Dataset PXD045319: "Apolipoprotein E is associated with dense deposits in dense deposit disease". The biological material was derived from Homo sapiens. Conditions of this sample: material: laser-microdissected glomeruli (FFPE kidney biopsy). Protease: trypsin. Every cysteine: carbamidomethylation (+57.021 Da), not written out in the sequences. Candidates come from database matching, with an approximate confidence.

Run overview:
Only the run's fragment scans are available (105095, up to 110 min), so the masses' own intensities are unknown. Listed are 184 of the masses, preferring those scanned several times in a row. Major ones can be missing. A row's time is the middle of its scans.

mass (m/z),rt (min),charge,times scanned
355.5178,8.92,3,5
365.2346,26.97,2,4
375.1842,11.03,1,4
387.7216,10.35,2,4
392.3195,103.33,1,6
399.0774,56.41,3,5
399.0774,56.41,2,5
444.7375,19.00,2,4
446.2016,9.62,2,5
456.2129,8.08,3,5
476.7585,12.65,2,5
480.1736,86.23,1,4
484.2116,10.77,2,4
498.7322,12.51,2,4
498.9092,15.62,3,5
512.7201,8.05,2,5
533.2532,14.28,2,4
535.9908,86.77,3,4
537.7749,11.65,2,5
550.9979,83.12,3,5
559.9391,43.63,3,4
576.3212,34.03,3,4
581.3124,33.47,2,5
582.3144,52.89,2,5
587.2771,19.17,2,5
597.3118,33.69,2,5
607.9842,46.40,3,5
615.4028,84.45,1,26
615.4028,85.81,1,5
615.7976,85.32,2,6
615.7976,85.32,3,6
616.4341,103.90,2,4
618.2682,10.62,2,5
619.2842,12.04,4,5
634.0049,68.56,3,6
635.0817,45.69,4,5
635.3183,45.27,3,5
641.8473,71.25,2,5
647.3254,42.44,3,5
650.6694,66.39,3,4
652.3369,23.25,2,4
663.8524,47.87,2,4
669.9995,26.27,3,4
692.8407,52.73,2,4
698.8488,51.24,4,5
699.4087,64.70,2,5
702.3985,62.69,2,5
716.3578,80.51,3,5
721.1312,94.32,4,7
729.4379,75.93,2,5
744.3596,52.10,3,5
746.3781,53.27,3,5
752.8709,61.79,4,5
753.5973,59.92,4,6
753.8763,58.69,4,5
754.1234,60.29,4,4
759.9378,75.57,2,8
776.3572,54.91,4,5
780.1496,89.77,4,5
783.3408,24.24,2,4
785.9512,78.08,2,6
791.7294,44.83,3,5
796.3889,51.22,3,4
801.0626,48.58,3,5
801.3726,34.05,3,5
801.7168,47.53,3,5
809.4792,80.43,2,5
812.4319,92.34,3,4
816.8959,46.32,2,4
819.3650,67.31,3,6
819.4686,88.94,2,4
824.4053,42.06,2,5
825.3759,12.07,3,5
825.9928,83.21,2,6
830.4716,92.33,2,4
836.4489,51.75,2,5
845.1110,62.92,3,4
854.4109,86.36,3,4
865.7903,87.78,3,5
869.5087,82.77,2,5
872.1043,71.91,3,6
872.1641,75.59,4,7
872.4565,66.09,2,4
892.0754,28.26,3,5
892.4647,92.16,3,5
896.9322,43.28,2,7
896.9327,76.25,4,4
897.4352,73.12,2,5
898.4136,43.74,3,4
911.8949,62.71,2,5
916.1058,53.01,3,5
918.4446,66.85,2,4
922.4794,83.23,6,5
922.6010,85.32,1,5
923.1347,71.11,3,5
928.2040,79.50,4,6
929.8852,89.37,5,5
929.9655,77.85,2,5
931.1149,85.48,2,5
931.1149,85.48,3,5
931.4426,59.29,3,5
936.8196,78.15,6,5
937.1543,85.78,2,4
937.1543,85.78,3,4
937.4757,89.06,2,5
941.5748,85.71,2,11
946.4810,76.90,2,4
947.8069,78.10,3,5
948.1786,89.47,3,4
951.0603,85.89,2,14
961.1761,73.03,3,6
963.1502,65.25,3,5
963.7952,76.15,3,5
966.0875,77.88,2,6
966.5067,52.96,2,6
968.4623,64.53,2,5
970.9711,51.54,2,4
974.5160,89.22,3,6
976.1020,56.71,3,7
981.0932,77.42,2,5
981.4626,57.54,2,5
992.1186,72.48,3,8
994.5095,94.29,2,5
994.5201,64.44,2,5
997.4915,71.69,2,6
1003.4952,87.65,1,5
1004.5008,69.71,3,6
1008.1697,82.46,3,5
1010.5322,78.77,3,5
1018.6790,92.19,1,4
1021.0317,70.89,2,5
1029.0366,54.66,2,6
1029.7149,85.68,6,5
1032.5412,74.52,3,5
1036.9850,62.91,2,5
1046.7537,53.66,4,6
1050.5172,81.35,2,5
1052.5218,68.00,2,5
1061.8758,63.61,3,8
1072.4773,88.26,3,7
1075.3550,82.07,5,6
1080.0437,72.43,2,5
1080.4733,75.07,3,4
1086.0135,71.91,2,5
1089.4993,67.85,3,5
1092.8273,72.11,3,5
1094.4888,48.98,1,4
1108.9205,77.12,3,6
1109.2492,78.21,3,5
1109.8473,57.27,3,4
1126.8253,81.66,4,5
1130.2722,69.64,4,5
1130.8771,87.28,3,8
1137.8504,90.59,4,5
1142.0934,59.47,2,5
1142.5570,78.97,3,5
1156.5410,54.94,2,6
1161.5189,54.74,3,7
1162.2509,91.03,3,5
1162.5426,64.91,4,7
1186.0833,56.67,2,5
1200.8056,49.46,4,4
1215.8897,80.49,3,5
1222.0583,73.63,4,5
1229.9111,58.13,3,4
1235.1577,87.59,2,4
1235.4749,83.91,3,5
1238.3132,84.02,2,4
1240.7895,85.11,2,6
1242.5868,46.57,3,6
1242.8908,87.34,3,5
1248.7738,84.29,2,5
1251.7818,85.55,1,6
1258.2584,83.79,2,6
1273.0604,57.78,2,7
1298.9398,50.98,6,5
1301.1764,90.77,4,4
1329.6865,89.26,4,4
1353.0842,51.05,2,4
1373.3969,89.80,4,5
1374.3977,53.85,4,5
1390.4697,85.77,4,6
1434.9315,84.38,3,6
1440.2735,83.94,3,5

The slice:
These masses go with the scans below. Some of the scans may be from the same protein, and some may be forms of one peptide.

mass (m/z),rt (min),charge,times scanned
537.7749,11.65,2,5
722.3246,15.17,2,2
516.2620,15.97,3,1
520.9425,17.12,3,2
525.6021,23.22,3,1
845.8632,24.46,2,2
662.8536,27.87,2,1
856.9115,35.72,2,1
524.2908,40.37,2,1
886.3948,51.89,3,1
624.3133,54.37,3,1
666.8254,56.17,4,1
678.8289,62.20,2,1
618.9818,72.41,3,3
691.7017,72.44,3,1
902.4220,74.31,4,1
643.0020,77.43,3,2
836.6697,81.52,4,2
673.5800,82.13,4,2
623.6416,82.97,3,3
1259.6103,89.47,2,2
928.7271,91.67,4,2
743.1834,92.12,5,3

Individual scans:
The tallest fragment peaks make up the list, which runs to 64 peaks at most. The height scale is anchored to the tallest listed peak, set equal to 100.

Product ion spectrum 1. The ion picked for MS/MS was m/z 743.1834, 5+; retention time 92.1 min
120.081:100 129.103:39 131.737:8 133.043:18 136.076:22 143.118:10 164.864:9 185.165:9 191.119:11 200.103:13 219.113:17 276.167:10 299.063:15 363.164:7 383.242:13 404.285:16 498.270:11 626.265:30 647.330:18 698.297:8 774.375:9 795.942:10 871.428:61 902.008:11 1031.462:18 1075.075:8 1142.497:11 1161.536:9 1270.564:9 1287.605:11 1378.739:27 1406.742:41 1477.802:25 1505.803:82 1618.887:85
Peaks accounted for: no ion series assigned
Rank 1: none found

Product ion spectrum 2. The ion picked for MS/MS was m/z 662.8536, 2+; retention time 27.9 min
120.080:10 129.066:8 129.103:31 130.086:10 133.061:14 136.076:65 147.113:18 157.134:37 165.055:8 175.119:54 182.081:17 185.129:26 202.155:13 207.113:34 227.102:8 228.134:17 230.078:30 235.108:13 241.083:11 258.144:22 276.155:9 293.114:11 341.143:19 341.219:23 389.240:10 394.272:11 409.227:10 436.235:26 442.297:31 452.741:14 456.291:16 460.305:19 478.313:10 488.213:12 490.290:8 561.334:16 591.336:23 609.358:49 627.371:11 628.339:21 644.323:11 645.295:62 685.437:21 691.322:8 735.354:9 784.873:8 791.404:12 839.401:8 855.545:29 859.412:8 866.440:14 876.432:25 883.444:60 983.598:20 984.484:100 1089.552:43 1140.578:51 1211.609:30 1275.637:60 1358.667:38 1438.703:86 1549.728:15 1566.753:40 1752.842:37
Peaks accounted for:
* 984.48 = y8
* 136.08 = immonium Y
* 883.44 = y7
* 1140.58 = y9
* 157.13 = a2
* 129.10 = y1-H2O
* 1211.61 = y10
* 185.13 = b2
* 591.34 = y5
* 341.22 = b3
* 258.14 = y2-H2O
* 147.11 = y1
* 389.24 = y3
* 130.09 = y1-NH3
* 276.16 = y2
* 490.29 = y4
Rank 1: LAK[Formyl]TYETTLEK
Est. probability: 0.90
From: Albumin (ALB, P02768)

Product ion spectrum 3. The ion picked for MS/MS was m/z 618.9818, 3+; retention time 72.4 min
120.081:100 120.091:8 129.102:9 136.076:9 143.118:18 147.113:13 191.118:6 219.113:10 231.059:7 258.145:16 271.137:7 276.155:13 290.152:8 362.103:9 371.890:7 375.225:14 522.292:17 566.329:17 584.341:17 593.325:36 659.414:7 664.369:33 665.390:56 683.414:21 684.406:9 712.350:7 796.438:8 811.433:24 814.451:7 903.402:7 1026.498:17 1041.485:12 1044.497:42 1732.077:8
Peaks accounted for:
* 120.08 = immonium F
* 665.39 = b6-H2O
* 1044.50 = b9
* 593.33 = y5
* 664.37 = y6
* 811.43 = y7
* 683.41 = b6
* 566.33 = b5-H2O
* 584.34 = b5
* 522.29 = y4
* 1026.50 = b9-H2O
* 258.15 = y2-H2O
* 375.23 = y3
* 147.11 = y1
* 276.16 = y2
* 1041.49 = y9
* 219.11 = int FA
* 129.10 = y1-H2O
* 362.10 = int MDD
* 796.44 = b7-H2O
* 290.15 = int FAA
* 231.06 = int DD
* 814.45 = b7
* 191.12 = int FA-CO
Rank 1: EQLK[Methyl]AVMDDFAAFVEK
Est. probability: 0.70
Competing matches: E[Methyl]QLKAVMDDFAAFVEK (0.20)
From: Albumin (ALB, P02768)

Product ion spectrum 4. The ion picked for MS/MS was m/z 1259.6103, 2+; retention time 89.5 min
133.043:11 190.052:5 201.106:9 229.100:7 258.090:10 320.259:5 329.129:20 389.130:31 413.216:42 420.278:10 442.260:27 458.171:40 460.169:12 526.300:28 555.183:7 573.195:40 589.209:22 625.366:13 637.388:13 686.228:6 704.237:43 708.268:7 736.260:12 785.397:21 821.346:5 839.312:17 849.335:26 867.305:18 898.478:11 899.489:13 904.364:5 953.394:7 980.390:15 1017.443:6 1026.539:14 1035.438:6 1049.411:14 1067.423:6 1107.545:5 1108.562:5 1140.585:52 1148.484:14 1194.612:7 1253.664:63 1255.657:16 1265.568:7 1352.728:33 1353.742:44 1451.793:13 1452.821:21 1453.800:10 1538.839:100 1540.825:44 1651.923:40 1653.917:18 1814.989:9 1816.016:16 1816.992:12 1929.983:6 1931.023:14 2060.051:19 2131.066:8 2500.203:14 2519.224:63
Peaks accounted for:
* 1538.84 = y13
* 1253.66 = y10
* 1140.59 = y9
* 1353.74 = y11+i
* 704.24 = b6
* 413.22 = y3
* 1651.92 = y14
* 573.20 = int PCAED
* 458.17 = int PCAE
* 1352.73 = y11
* 389.13 = b3
* 526.30 = y4
* 589.21 = b5
* 785.40 = y6
* 329.13 = int PCA
* 867.31 = b7
* 839.31 = a7
* 980.39 = b8
* 1049.41 = b9-H2O
* 1026.54 = y8
* 1148.48 = b10-H2O
* 899.49 = y15-NH3²⁺
* 625.37 = y5
* 1451.79 = y12
* 460.17 = b4
* 736.26 = int PCAEDY
* 898.48 = y7
* 133.04 = immonium C(cam)
* 258.09 = int PC
* 201.11 = a2
* 1814.99 = y15
* 1265.57 = b11
* 229.10 = b2
* 1929.98 = y16
* 686.23 = b6-H2O
* 1067.42 = b9
Rank 1: MPCAEDYLSVVLNQLCVLHEK
Est. probability: 0.99
From: Albumin (ALB, P02768)

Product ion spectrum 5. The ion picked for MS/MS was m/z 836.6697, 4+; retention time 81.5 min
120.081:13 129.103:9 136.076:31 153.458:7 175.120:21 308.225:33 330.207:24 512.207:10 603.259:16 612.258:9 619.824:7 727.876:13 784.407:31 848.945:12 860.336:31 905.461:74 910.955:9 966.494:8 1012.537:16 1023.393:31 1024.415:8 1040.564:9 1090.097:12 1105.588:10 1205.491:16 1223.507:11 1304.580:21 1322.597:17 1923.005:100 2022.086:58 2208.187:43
Peaks accounted for:
* 1923.01 = y16
* 905.46 = y15²⁺
* 2022.09 = y17
* 2208.19 = y19
* 784.41 = y13²⁺
* 1023.39 = b8
* 860.34 = b7
* 136.08 = immonium Y
* 175.12 = y1
* 1304.58 = b11-H2O
* 1322.60 = b11
* 1205.49 = b10-H2O
* 603.26 = b10-H2O²⁺
* 727.88 = y12²⁺
* 1223.51 = b10
* 512.21 = b8²⁺
* 612.26 = b10²⁺
Rank 1: RMPCAEDYLSVVLNQLCVLHEK[Methyl]TPVSDR
Est. probability: 0.25
Competing matches: RMPCAEDYLSVVLNQLCVLHE[Methyl]KTPVSDR (0.05); RMPCAEDYLSVVLNQLCVLHEKTPVSD[Methyl]R (0.05)
From: Albumin (ALB, P02768), if the peptide is right

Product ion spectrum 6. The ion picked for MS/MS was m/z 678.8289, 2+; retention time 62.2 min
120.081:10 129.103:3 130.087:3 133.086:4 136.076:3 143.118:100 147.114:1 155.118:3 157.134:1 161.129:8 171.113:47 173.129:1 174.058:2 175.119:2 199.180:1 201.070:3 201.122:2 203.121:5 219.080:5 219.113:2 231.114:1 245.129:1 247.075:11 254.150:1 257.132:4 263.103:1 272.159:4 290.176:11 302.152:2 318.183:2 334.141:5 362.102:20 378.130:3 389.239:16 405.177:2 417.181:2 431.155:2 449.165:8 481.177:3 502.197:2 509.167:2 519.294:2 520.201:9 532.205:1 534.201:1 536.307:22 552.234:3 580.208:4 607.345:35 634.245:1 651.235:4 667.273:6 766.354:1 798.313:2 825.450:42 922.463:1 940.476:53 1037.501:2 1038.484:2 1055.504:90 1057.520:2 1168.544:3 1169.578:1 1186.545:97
Peaks accounted for:
* 143.12 = a2
* 1186.55 = y10
* 1055.50 = y9
* 940.48 = y8
* 171.11 = b2
* 825.45 = y7
* 607.35 = y5
* 536.31 = y4
* 362.10 = int MDD
* 389.24 = y3
* 247.08 = int MD
* 120.08 = immonium F
* 449.17 = int DDFA
* 203.12 = int VM-CO
* 334.14 = int DFA
* 219.08 = int MD-CO
* 272.16 = y2-H2O
* 378.13 = int DDF
* 130.09 = y1-NH3
* 1168.54 = y10-H2O
* 129.10 = y1-H2O
* 219.11 = int FA
* 302.15 = b3
* 405.18 = int DFAA
* 1038.48 = y9-NH3
* 1037.50 = y9-H2O
* 509.17 = int MDDF
* 318.18 = int AFV
* 417.18 = b4
* 263.10 = int DF
* 532.21 = b5
* 231.11 = int VM
* 922.46 = y8-H2O
* 147.11 = y1
Rank 1: AVMDDFAAFVE[Methyl]K
Est. probability: 0.70
Competing matches: AVMDDFAAFVEK[Methyl] (0.20)
From: Albumin (ALB, P02768)

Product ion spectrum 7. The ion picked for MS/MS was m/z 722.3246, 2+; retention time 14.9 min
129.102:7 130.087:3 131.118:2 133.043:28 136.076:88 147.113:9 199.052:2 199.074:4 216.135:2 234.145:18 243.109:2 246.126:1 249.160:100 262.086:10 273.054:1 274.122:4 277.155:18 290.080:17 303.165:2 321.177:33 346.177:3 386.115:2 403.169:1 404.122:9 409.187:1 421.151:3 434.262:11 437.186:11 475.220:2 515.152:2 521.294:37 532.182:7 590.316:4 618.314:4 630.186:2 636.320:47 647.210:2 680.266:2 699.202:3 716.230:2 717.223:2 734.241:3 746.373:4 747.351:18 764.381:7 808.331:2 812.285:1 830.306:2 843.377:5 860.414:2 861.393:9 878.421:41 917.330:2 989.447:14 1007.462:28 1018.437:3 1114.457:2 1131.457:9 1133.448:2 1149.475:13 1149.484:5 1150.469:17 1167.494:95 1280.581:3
Peaks accounted for:
* 249.16 = a2
* 1167.49 = y10
* 136.08 = immonium Y
* 636.32 = y6
* 878.42 = y8
* 521.29 = y5
* 321.18 = y3
* 133.04 = immonium C(cam)
* 1007.46 = y9
* 277.16 = b2
* 747.35 = y7-NH3
* 234.15 = y2
* 290.08 = int CE
* 1150.47 = y10-NH3
* 989.45 = y9-H2O
* 434.26 = y4
* 437.19 = b3
* 262.09 = int CE-CO
* 147.11 = y1
* 861.39 = y8-NH3
* 404.12 = int CEN
* 764.38 = y7
* 532.18 = int CENQ
* 129.10 = y1-H2O
* 1149.48 = y10-H2O
* 274.12 = int IC
* 746.37 = y7-H2O
* 618.31 = y6-H2O
* 130.09 = y1-NH3
* 1280.58 = y11
* 243.11 = int NQ
* 680.27 = b5
* 216.14 = y2-H2O
* 303.17 = y3-H2O
* 386.12 = int CEN-H2O
* 860.41 = y8-H2O
* 808.33 = b6
* 409.19 = a3
* 246.13 = int IC-CO
Rank 1: YICENQDSISSK
Est. probability: 0.99
From: Albumin (ALB, P02768)

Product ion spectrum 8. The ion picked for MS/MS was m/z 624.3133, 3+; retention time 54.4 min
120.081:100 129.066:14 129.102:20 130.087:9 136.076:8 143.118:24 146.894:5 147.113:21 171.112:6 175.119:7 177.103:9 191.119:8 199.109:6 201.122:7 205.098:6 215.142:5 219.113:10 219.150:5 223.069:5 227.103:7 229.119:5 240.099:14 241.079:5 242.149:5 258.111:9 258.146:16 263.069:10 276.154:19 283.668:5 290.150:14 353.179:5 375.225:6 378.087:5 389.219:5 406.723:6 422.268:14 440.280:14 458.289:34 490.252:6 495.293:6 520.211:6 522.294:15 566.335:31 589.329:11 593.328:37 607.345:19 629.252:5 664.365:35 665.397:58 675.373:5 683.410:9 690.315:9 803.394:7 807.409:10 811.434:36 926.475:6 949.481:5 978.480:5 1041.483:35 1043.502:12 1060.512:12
Peaks accounted for:
* 120.08 = immonium F
* 665.40 = b6-H2O
* 593.33 = y5
* 811.43 = y7
* 1041.48 = y9
* 664.37 = y6
* 566.34 = b5-H2O
* 143.12 = int AV-CO
* 147.11 = y1
* 129.10 = y1-H2O
* 276.15 = y2
* 258.15 = y2-H2O
* 522.29 = y4
* 290.15 = int FAA
* 240.10 = b2-H2O
* 1060.51 = b9
* 807.41 = y14²⁺
* 263.07 = int M[Oxidation]D
* 219.11 = int FA
* 683.41 = b6
* 130.09 = y1-NH3
* 258.11 = b2
* 191.12 = int FA-CO
* 201.12 = int VE-CO
* 495.29 = b4-H2O
* 926.48 = y8
* 375.23 = y3
* 171.11 = int AV
* 406.72 = b7-H2O²⁺
* 283.67 = b5-H2O²⁺
* 353.18 = b3-H2O
* 241.08 = b2-NH3
* 242.15 = int QL
* 389.22 = int AAFV
* 229.12 = int VE
Rank 1: EQLK[Methyl]AVM[Oxidation]DDFAAFVEK
Est. probability: 0.90
From: Albumin (ALB, P02768)

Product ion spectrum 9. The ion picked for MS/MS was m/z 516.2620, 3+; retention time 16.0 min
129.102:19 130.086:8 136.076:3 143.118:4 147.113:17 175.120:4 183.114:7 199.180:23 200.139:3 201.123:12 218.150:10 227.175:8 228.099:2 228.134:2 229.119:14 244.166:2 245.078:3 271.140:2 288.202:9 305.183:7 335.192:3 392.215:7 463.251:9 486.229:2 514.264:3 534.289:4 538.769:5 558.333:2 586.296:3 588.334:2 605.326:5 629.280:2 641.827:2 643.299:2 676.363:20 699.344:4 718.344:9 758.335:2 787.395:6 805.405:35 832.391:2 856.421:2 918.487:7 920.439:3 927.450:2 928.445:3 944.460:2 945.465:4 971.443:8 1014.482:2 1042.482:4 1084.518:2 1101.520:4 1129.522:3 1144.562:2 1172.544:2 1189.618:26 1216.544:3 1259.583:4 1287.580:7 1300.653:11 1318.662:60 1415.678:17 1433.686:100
Peaks accounted for:
* 1433.69 = y13
* 1318.66 = y12
* 805.41 = y8
* 1189.62 = y11
* 676.36 = y7
* 129.10 = y1-H2O
* 147.11 = y1
* 1415.68 = y13-H2O
* 229.12 = b2
* 201.12 = a2
* 1300.65 = y12-H2O
* 218.15 = y2
* 463.25 = y5
* 130.09 = y1-NH3
* 392.22 = y4
* 305.18 = y3
* 787.40 = y8-H2O
* 538.77 = y10²⁺
* 200.14 = y2-H2O
* 920.44 = y9
* 245.08 = int DE
* 928.45 = b8
* 514.26 = int DELR
* 228.13 = int K[Formyl]A
* 1084.52 = b9
Rank 1: LDELRDEGK[Formyl]ASSAK
Est. probability: 0.90
From: Albumin (ALB, P02768)

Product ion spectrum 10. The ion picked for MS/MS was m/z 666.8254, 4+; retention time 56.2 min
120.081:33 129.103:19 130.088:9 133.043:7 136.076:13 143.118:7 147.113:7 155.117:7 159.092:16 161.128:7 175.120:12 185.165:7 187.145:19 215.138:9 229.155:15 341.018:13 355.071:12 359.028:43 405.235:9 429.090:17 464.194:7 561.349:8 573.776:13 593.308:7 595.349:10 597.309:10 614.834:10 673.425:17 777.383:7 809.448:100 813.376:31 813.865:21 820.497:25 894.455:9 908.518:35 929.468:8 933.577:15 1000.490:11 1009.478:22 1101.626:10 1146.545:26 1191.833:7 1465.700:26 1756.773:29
Peaks accounted for:
* 809.45 = b7
* 908.52 = b8
* 120.08 = immonium F
* 813.38 = y13²⁺
* 1756.77 = y14
* 1465.70 = y12
* 1146.55 = y9
* 1009.48 = y8
* 129.10 = y1-H2O
* 573.78 = y9²⁺
* 595.35 = b5
* 894.46 = y7
* 130.09 = y1-NH3
* 405.24 = b7²⁺
* 133.04 = immonium C(cam)
* 147.11 = y1
* 185.17 = a2
Rank 1: LVRPEVDVMCTAFHDNE[Methyl]ETFLK
Est. probability: 0.20
Competing matches: LVRPEVDVMCTAFHDNEE[Methyl]TFLK (0.20)
From: Albumin (ALB, P02768), if the peptide is right

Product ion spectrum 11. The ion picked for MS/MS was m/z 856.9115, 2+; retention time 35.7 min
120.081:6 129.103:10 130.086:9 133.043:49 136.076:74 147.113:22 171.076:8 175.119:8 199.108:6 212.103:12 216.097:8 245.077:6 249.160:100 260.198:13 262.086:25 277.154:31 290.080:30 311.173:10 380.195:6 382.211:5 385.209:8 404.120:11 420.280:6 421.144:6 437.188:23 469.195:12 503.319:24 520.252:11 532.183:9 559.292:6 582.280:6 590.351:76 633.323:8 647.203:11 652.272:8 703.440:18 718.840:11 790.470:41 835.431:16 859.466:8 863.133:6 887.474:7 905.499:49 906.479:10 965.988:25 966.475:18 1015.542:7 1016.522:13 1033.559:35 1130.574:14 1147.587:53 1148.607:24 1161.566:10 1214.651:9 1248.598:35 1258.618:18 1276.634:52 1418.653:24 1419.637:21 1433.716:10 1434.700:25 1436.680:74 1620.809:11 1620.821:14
Relative to scan 7, the neutral mass is about 269.17 Da heavier. The peaks in common include scan 7's b2, b3 and y1. Moved by the same mass: that scan's y2 to 503.32 (y4 here), y3 to 590.35 (y5 here), y4 to 703.44 (y6 here), y5 to 790.47 (y7 here), y6 to 905.50 (y8 here).
Peaks accounted for:
* 249.16 = a2
* 590.35 = y5
* 1436.68 = y12
* 136.08 = immonium Y
* 1147.59 = y10
* 1276.63 = y11
* 133.04 = immonium C(cam)
* 905.50 = y8
* 790.47 = y7
* 1033.56 = y9
* 277.15 = b2
* 290.08 = int CE
* 262.09 = int CE-CO
* 503.32 = y4
* 1418.65 = y12-H2O
* 437.19 = b3
* 147.11 = y1
* 1419.64 = y12-NH3
* 1258.62 = y11-H2O
* 703.44 = y6
* 1130.57 = y10-NH3
* 260.20 = y2
* 1016.52 = y9-NH3
* 718.84 = y12²⁺
* 129.10 = y1-H2O
* 532.18 = int CENQ
* 130.09 = y1-NH3
* 887.47 = y8-H2O
* 1015.54 = y9-H2O
Rank 1: YICENQDSISSK[Formyl]LK
Est. probability: 0.85
From: Albumin (ALB, P02768)

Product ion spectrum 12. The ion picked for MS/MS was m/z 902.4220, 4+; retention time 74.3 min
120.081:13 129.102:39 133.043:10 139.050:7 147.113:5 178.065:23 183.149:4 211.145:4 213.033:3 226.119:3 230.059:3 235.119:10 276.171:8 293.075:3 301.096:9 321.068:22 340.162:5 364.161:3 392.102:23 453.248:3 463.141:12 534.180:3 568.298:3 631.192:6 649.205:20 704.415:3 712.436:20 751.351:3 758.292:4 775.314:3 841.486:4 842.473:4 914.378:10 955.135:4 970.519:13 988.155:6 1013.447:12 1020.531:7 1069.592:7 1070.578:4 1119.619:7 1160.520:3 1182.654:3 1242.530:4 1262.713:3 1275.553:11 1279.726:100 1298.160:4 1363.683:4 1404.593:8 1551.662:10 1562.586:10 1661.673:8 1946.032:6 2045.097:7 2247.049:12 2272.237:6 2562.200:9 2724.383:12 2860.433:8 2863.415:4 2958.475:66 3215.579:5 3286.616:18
Peaks accounted for:
* 1279.73 = y11
* 2958.48 = y24
* 129.10 = y1-H2O
* 392.10 = b3
* 321.07 = b2
* 649.21 = b6
* 712.44 = y6
* 3286.62 = y28
* 120.08 = immonium F
* 970.52 = y8
* 463.14 = b4
* 2724.38 = y22
* 235.12 = int PH
* 133.04 = a1
* 1551.66 = b26-H2O²⁺
* 1562.59 = b13
* 1661.67 = b14
* 276.17 = int FK
* 2045.10 = y17
* 1069.59 = y9
* 1946.03 = y16
* 631.19 = b6-H2O
* 2272.24 = y19
* 3215.58 = y27
* 147.11 = y1
* 340.16 = int PQN
* 841.49 = y7
* 1298.16 = y21²⁺
* 211.15 = int PL
* 758.29 = int PHECYA
* 183.15 = int PL-CO
* 842.47 = y14²⁺
* 534.18 = b5
* 226.12 = int PQ
* 1262.71 = y11-NH3
* 293.08 = a2
* 364.16 = int PHE
* 453.25 = int PQNL
* 704.42 = y12²⁺
* 568.30 = int PLVEE
Rank 1: CCAAADPHECYAK[Formyl]VFDEFKPLVEEPQNLIK
Est. probability: 0.85
From: Albumin (ALB, P02768)

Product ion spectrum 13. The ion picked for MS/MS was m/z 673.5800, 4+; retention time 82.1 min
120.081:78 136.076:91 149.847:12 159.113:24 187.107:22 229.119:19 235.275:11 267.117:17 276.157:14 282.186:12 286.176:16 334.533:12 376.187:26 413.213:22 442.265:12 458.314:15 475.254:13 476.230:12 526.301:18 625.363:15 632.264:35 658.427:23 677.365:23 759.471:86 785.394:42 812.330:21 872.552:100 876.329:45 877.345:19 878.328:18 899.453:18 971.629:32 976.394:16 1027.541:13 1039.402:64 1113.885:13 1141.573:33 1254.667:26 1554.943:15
Peaks accounted for:
* 136.08 = immonium Y
* 1039.40 = b8
* 876.33 = b7
* 785.39 = y6
* 632.26 = b5
* 1141.57 = y9
* 1254.67 = y10
* 677.37 = y11²⁺
* 413.21 = y3
* 526.30 = y4
* 286.18 = int SVV
* 625.36 = y5
* 276.16 = y2
* 1027.54 = y8
Rank 1: RM[Oxidation]PCAEDYLSVVLNQ[Deamidated]LCVLHEK
Est. probability: 0.45
Competing matches: RM[Oxidation]PCAEDYLSVVLN[Deamidated]QLCVLHEK (0.30); RMP[Oxidation]CAEDYLSVVLNQ[Deamidated]LCVLHEK (0.20)
From: Albumin (ALB, P02768)

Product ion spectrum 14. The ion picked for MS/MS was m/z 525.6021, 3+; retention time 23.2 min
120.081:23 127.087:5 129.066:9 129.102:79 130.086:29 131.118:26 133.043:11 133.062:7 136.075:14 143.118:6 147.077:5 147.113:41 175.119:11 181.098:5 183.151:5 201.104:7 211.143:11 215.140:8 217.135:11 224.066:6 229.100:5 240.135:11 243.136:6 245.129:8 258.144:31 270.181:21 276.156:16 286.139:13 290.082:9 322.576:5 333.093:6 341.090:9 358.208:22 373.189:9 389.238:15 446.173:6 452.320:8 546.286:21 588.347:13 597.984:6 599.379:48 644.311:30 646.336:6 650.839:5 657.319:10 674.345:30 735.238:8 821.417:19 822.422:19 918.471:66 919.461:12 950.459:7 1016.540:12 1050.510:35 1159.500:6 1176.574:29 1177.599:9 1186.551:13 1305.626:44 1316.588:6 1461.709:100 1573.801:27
Peaks accounted for:
* 1461.71 = y11
* 129.10 = y1-H2O
* 599.38 = y5
* 1305.63 = y10
* 147.11 = y1
* 258.14 = y2-H2O
* 644.31 = y10-H2O²⁺
* 1176.57 = y9
* 130.09 = y1-NH3
* 270.18 = b2
* 276.16 = y2
* 389.24 = y3
* 1186.55 = b9
* 1016.54 = y8
* 133.04 = immonium C(cam)
* 452.32 = int KPLL
* 446.17 = int K[Formyl]EC
Rank 1: LK[Formyl]ECCEKPLLEK
Est. probability: 0.80
Competing matches: [Formyl]-LKECCEKPLLEK (0.05)
From: Albumin (ALB, P02768)

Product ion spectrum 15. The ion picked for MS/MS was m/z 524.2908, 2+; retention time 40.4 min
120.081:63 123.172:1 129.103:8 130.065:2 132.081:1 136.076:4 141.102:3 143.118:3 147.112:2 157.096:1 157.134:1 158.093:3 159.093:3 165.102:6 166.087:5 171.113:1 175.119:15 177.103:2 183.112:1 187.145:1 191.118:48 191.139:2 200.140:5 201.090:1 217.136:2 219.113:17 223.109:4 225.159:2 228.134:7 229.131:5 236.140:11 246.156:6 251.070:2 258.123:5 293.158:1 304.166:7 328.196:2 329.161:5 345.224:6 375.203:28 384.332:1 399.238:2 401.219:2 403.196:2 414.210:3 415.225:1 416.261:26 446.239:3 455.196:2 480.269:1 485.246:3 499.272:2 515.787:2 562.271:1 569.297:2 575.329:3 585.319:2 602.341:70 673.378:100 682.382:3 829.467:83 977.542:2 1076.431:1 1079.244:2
Peaks accounted for:
* 673.38 = y6
* 829.47 = y7
* 602.34 = y5
* 120.08 = immonium F
* 191.12 = a2
* 375.20 = b3
* 416.26 = y4
* 219.11 = b2
* 175.12 = y1
* 304.17 = int FK[Formyl]
* 228.13 = int K[Formyl]A
* 345.22 = y3
* 246.16 = y2
* 258.12 = int AW
* 329.16 = int AWA
* 229.13 = y2-NH3
* 200.14 = int K[Formyl]A-CO
* 159.09 = immonium W
* 158.09 = y1-NH3
* 143.12 = int AV-CO
* 446.24 = b4
* 585.32 = y5-NH3
* 328.20 = y3-NH3
* 399.24 = y4-NH3
* 171.11 = int AV
* 293.16 = y5-NH3²⁺
Rank 1: AFK[Formyl]AWAVAR
Est. probability: 0.90
From: Albumin (ALB, P02768)

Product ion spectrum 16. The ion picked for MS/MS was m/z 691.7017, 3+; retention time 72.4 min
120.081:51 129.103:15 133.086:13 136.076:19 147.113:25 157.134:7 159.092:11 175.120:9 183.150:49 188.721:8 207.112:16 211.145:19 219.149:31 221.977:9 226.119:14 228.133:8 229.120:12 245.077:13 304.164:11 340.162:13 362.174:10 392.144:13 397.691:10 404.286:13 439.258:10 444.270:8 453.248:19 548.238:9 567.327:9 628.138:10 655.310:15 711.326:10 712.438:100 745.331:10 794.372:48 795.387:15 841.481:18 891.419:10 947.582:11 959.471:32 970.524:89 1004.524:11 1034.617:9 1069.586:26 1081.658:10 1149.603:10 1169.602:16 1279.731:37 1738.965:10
Compared with scan 12, this peptide measures about 1533.58 Da lighter. The peaks in common include that scan's y1, y6, y7, y8, y9 and y11.
Peaks accounted for:
* 712.44 = y6
* 970.52 = y8
* 120.08 = immonium F
* 183.15 = int PL-CO
* 794.37 = b6
* 1279.73 = y11
* 219.15 = a2
* 1069.59 = y9
* 147.11 = y1
* 453.25 = int PQNL
* 211.15 = int PL
* 841.48 = y7
* 129.10 = y1-H2O
* 226.12 = int PQ
* 340.16 = int PQN
* 245.08 = int DE
* 392.14 = int FDE
* 229.12 = int VE
* 304.16 = int FK[Formyl]
* 439.26 = int PLVE
* 397.69 = b6²⁺
* 362.17 = b3
* 548.24 = int DEFK[Formyl]
* 228.13 = int NL
Rank 1: VFDEFK[Formyl]PLVEEPQNLIK
Est. probability: 0.90
From: Albumin (ALB, P02768)

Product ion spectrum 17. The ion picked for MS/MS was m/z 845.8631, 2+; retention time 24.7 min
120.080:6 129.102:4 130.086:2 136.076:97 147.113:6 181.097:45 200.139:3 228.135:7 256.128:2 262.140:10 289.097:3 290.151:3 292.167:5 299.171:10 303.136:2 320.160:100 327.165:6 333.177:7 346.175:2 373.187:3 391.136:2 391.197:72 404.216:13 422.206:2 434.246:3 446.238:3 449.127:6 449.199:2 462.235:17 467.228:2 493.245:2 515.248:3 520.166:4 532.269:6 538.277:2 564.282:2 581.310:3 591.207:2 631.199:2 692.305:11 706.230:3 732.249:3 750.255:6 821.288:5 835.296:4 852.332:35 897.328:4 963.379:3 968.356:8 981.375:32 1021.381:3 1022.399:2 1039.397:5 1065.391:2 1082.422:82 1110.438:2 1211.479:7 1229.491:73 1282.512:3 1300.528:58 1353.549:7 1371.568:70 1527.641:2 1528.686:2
Peaks accounted for:
* 320.16 = b2
* 136.08 = immonium Y
* 1082.42 = y9
* 1229.49 = y10
* 391.20 = b3
* 1371.57 = y12
* 1300.53 = y11
* 852.33 = y7
* 981.38 = y8
* 462.24 = b4
* 404.22 = y4
* 692.31 = y6
* 299.17 = int K[Formyl]AA
* 262.14 = y2
* 1353.55 = y12-H2O
* 228.14 = int K[Formyl]A
* 333.18 = y3
* 1211.48 = y10-H2O
* 120.08 = immonium F
* 147.11 = y1
* 532.27 = y5
* 449.13 = int CCQ
* 292.17 = a2
* 520.17 = int CCQA
* 129.10 = y1-H2O
* 290.15 = int AAF
* 515.25 = y5-NH3
* 289.10 = int CQ
* 373.19 = b3-H2O
* 200.14 = int K[Formyl]A-CO
* 1282.51 = y11-H2O
* 446.24 = int K[Formyl]AAF
* 130.09 = y1-NH3
* 303.14 = b2-NH3
* 1065.39 = y9-NH3
Rank 1: YK[Formyl]AAFTECCQAADK
Est. probability: 0.90
From: Albumin (ALB, P02768)

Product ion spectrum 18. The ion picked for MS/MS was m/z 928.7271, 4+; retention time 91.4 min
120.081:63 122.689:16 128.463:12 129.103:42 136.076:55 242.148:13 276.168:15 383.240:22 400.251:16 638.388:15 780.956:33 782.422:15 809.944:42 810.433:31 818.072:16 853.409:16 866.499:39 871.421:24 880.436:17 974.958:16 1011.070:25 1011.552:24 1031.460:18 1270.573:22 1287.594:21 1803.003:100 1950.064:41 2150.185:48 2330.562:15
Peaks accounted for: no ion series assigned
Rank 1: unidentified

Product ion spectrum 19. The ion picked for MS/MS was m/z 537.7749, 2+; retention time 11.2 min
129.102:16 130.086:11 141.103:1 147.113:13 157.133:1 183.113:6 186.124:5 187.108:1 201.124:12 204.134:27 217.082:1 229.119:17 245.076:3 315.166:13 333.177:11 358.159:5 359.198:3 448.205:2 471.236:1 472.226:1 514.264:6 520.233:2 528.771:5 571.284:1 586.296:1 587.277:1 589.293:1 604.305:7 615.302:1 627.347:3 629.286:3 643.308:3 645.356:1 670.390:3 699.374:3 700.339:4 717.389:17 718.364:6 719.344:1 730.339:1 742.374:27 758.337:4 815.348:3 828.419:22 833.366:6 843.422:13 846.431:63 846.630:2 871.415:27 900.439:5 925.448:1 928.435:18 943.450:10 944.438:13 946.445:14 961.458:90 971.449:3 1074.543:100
Relative to scan 9, the neutral mass is about 472.23 Da lighter. The peaks in common include that scan's b2, b8 and y1. Moved by the same mass: that scan's y7 to 204.13 (y2 here), y8 to 333.18 (y3 here), y9 to 448.21 (y4 here), y11 to 717.39 (y6 here), y12 to 846.43 (y7 here).
Peaks accounted for:
* 1074.54 = parent
* 961.46 = y8
* 846.43 = y7
* 204.13 = y2
* 871.42 = b7
* 742.37 = b6
* 828.42 = y7-H2O
* 928.44 = b8
* 229.12 = b2
* 717.39 = y6
* 129.10 = y1-H2O
* 147.11 = y1
* 944.44 = y8-NH3
* 315.17 = y3-H2O
* 843.42 = a7
* 201.12 = a2
* 333.18 = y3
* 130.09 = y1-NH3
* 943.45 = y8-H2O
* 604.31 = y5
* 514.26 = int DELR
* 528.77 = parent-H2O²⁺
* 186.12 = y2-H2O
* 358.16 = b3
* 900.44 = a8
* 359.20 = y6²⁺
* 627.35 = b5
* 699.37 = y6-H2O
* 245.08 = int DE
* 448.21 = y4
* 587.28 = y5-NH3
* 217.08 = int DE-CO
* 472.23 = y8-H2O²⁺
* 586.30 = y5-H2O
* 187.11 = y2-NH3
Rank 1: LDELRDEGK
Est. probability: 0.99
From: Albumin (ALB, P02768)

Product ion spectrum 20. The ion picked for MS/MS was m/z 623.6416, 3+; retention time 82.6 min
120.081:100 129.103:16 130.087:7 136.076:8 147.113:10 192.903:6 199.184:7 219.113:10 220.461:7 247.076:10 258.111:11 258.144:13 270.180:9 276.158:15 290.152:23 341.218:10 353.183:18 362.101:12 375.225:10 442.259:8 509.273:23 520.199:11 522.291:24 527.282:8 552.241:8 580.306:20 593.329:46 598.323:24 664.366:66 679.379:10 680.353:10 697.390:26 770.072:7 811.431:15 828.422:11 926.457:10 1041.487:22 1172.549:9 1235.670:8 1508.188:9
Against scan 8, the neutral mass is about 2.02 Da lighter. Recurring here: scan 8's y2, y3, y4, y5, y6, y7, y8 and y9.
Peaks accounted for:
* 120.08 = immonium F
* 664.37 = y6
* 593.33 = y5
* 697.39 = b6
* 522.29 = y4
* 598.32 = b5
* 290.15 = int FAA
* 509.27 = b4-H2O
* 1041.49 = y9
* 580.31 = b5-H2O
* 353.18 = b3-H2O
* 129.10 = y1-H2O
* 276.16 = y2
* 811.43 = y7
* 258.14 = y2-H2O
* 362.10 = int MDD
* 258.11 = b2
* 828.42 = b7
* 247.08 = int MD
* 341.22 = int LK[Formyl]A
* 679.38 = b6-H2O
* 680.35 = b6-NH3
* 375.23 = y3
* 926.46 = y8
* 147.11 = y1
* 219.11 = int FA
* 1172.55 = y10
* 270.18 = int LK[Formyl]
* 527.28 = b4
* 130.09 = y1-NH3
Rank 1: EQLK[Formyl]AVMDDFAAFVEK
Est. probability: 0.90
From: Albumin (ALB, P02768)

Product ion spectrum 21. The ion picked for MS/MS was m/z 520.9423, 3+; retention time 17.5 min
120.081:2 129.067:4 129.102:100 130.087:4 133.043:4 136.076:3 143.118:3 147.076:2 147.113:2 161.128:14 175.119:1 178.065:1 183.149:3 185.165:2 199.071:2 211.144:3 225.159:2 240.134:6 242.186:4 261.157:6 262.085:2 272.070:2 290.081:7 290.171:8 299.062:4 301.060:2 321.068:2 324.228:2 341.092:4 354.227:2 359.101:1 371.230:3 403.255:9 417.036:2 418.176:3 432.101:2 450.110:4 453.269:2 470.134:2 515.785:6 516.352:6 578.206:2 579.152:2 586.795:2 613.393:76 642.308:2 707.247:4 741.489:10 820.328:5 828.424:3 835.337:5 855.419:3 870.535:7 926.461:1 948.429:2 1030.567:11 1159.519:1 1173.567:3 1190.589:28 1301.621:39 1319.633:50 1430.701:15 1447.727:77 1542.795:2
Peaks accounted for:
* 129.10 = y1-H2O
* 1447.73 = y11
* 613.39 = y5
* 1319.63 = y10
* 1301.62 = y10-H2O
* 1190.59 = y9
* 1430.70 = y11-NH3
* 1030.57 = y8
* 741.49 = y6
* 403.26 = y3
* 290.17 = y2
* 290.08 = int EC
* 870.54 = y7
* 515.79 = y8²⁺
* 820.33 = b6
* 130.09 = y1-NH3
* 450.11 = int ECC
* 133.04 = immonium C(cam)
* 242.19 = b2
* 211.14 = int PL
* 1173.57 = y9-NH3
* 183.15 = int PL-CO
* 418.18 = int KEC
* 371.23 = b3
* 225.16 = b2-NH3
* 147.11 = y1
* 262.09 = int EC-CO
* 948.43 = b7
* 432.10 = int ECC-H2O
* 579.15 = int ECCE
* 272.07 = int EC-H2O
* 321.07 = int CC
* 578.21 = int KECC
* 324.23 = int PLL
* 586.80 = y9-H2O²⁺
Rank 1: LKECCEKPLLE[Methyl]K
Est. probability: 0.85
From: Albumin (ALB, P02768)

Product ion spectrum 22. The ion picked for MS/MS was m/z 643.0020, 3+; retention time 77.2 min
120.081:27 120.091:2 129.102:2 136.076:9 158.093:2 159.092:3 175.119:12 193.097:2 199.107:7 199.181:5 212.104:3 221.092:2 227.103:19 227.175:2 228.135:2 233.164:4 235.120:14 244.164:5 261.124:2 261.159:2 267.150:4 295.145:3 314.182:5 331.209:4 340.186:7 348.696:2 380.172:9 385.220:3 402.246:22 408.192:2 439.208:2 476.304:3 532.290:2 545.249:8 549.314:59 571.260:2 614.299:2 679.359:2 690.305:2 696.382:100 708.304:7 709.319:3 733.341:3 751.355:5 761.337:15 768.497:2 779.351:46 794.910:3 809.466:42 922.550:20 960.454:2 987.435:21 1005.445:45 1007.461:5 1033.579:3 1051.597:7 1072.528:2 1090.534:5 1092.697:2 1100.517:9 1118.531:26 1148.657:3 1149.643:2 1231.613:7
Peaks accounted for:
* 696.38 = y5
* 549.31 = y4
* 779.35 = b6
* 1005.45 = b8
* 809.47 = y6
* 120.08 = immonium F
* 1118.53 = b9
* 402.25 = y3
* 987.44 = b8-H2O
* 922.55 = y7
* 227.10 = int PE
* 761.34 = b6-H2O
* 235.12 = b2
* 175.12 = y1
* 136.08 = immonium Y
* 1100.52 = b9-H2O
* 380.17 = b3-H2O
* 545.25 = b4
* 1051.60 = y8
* 199.11 = int PE-CO
* 1231.61 = b10
* 340.19 = int PEL
* 1090.53 = a9
* 314.18 = y2-NH3
* 751.36 = a6
* 199.18 = int LL-CO
* 331.21 = y2
* 233.16 = int LF-CO
* 267.15 = int FF-CO
* 295.15 = int FF
* 385.22 = y3-NH3
* 1148.66 = y9
* 1033.58 = y8-H2O
* 690.31 = b5-H2O
* 408.19 = int PYF
* 348.70 = y5²⁺
* 679.36 = y5-NH3
* 532.29 = y4-NH3
* 228.14 = int AK[Formyl]
* 261.12 = int PY
* 227.18 = int LL
* 158.09 = y1-NH3
* 261.16 = int LF
Rank 1: HPYFYAPELLFFAK[Formyl]R
Est. probability: 0.90
From: Albumin (ALB, P02768)

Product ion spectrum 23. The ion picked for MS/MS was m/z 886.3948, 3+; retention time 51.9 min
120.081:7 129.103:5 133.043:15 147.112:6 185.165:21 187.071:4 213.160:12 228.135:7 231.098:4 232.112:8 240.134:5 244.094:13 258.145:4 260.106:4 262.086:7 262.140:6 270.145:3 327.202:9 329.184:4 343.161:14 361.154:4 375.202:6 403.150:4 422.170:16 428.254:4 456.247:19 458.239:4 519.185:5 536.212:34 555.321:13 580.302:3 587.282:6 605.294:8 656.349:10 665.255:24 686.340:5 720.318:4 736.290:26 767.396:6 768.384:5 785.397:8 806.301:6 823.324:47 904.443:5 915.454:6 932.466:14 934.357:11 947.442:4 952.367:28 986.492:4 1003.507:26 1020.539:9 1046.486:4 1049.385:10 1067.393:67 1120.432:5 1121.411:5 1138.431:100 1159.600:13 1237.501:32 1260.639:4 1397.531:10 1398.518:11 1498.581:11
Peaks accounted for:
* 1138.43 = y10
* 1067.39 = y9
* 823.32 = y7
* 536.21 = y4
* 1237.50 = y11
* 952.37 = y8
* 1003.51 = b9
* 736.29 = y6
* 665.26 = y5
* 185.17 = a2
* 456.25 = b4
* 422.17 = y3
* 133.04 = immonium C(cam)
* 343.16 = int VNE
* 932.47 = b8
* 1159.60 = b10
* 244.09 = int NE
* 213.16 = b2
* 1498.58 = y13
* 934.36 = y8-H2O
* 1049.39 = y9-H2O
* 1397.53 = y12
* 327.20 = b3
* 785.40 = b7
* 232.11 = int CV-CO
* 228.14 = int AK[Formyl]
* 262.09 = int TC
* 120.08 = immonium F
* 806.30 = y7-NH3
* 375.20 = int FAK[Formyl]
* 262.14 = y2
* 147.11 = y1
* 767.40 = b7-H2O
* 1121.41 = y10-NH3
* 129.10 = y1-H2O
* 768.38 = b7-NH3
* 240.13 = int K[Formyl]T-H2O
* 519.19 = y4-NH3
* 231.10 = int TE
* 329.18 = int AK[Formyl]T
* 1260.64 = b11
* 260.11 = int CV
* 258.15 = int K[Formyl]T
* 361.15 = int TCV
* 187.07 = int AD
* 580.30 = b10²⁺
Rank 1: LVNEVTEFAK[Formyl]TCVADESAENCDK
Est. probability: 0.90
From: Albumin (ALB, P02768)

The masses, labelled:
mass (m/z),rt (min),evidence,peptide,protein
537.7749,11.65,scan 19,LDELRDEGK,ALB
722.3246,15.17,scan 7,YICENQDSISSK,ALB
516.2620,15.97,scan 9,LDELRDEGK[Formyl]ASSAK,ALB
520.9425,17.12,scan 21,LKECCEKPLLE[Methyl]K,ALB
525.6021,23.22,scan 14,LK[Formyl]ECCEKPLLEK (site uncertain),ALB
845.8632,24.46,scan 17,YK[Formyl]AAFTECCQAADK,ALB
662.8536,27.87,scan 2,LAK[Formyl]TYETTLEK,ALB
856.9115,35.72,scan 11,YICENQDSISSK[Formyl]LK,ALB
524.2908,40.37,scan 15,AFK[Formyl]AWAVAR,ALB
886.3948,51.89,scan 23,LVNEVTEFAK[Formyl]TCVADESAENCDK,ALB
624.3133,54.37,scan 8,EQLK[Methyl]AVM[Oxidation]DDFAAFVEK,ALB
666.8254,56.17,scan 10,LVRPEVDVMCTAFHDNE[Methyl]ETFLK (only a guess),"ALB, if the peptide is right"
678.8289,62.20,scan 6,AVMDDFAAFVE[Methyl]K (site uncertain),ALB
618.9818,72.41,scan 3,EQLK[Methyl]AVMDDFAAFVEK (site uncertain),ALB
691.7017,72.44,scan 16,VFDEFK[Formyl]PLVEEPQNLIK,ALB
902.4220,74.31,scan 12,CCAAADPHECYAK[Formyl]VFDEFKPLVEEPQNLIK,ALB
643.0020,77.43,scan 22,HPYFYAPELLFFAK[Formyl]R,ALB
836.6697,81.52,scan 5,RMPCAEDYLSVVLNQLCVLHEK[Methyl]TPVSDR (only a guess),"ALB, if the peptide is right"
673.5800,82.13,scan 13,RM[Oxidation]PCAEDYLSVVLNQ[Deamidated]LCVLHEK (site uncertain),ALB
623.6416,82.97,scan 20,EQLK[Formyl]AVMDDFAAFVEK,ALB
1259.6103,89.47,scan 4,MPCAEDYLSVVLNQLCVLHEK,ALB
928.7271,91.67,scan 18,not assigned,-
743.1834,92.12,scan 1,not assigned,-

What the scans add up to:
- Scans 2, 3, 4, 6, 7, 8, 9, 11, 12, 13, 14, 15, 16, 17, 19, 20, 21, 22 and 23: 16 peptides of Albumin (ALB, P02768). These scans cover residues 66-88, 170-198, 206-219, 234-242, 287-310, 373-413, 469-490 and 566-581 of its 609 residues. Scans 5 and 10 may belong here too.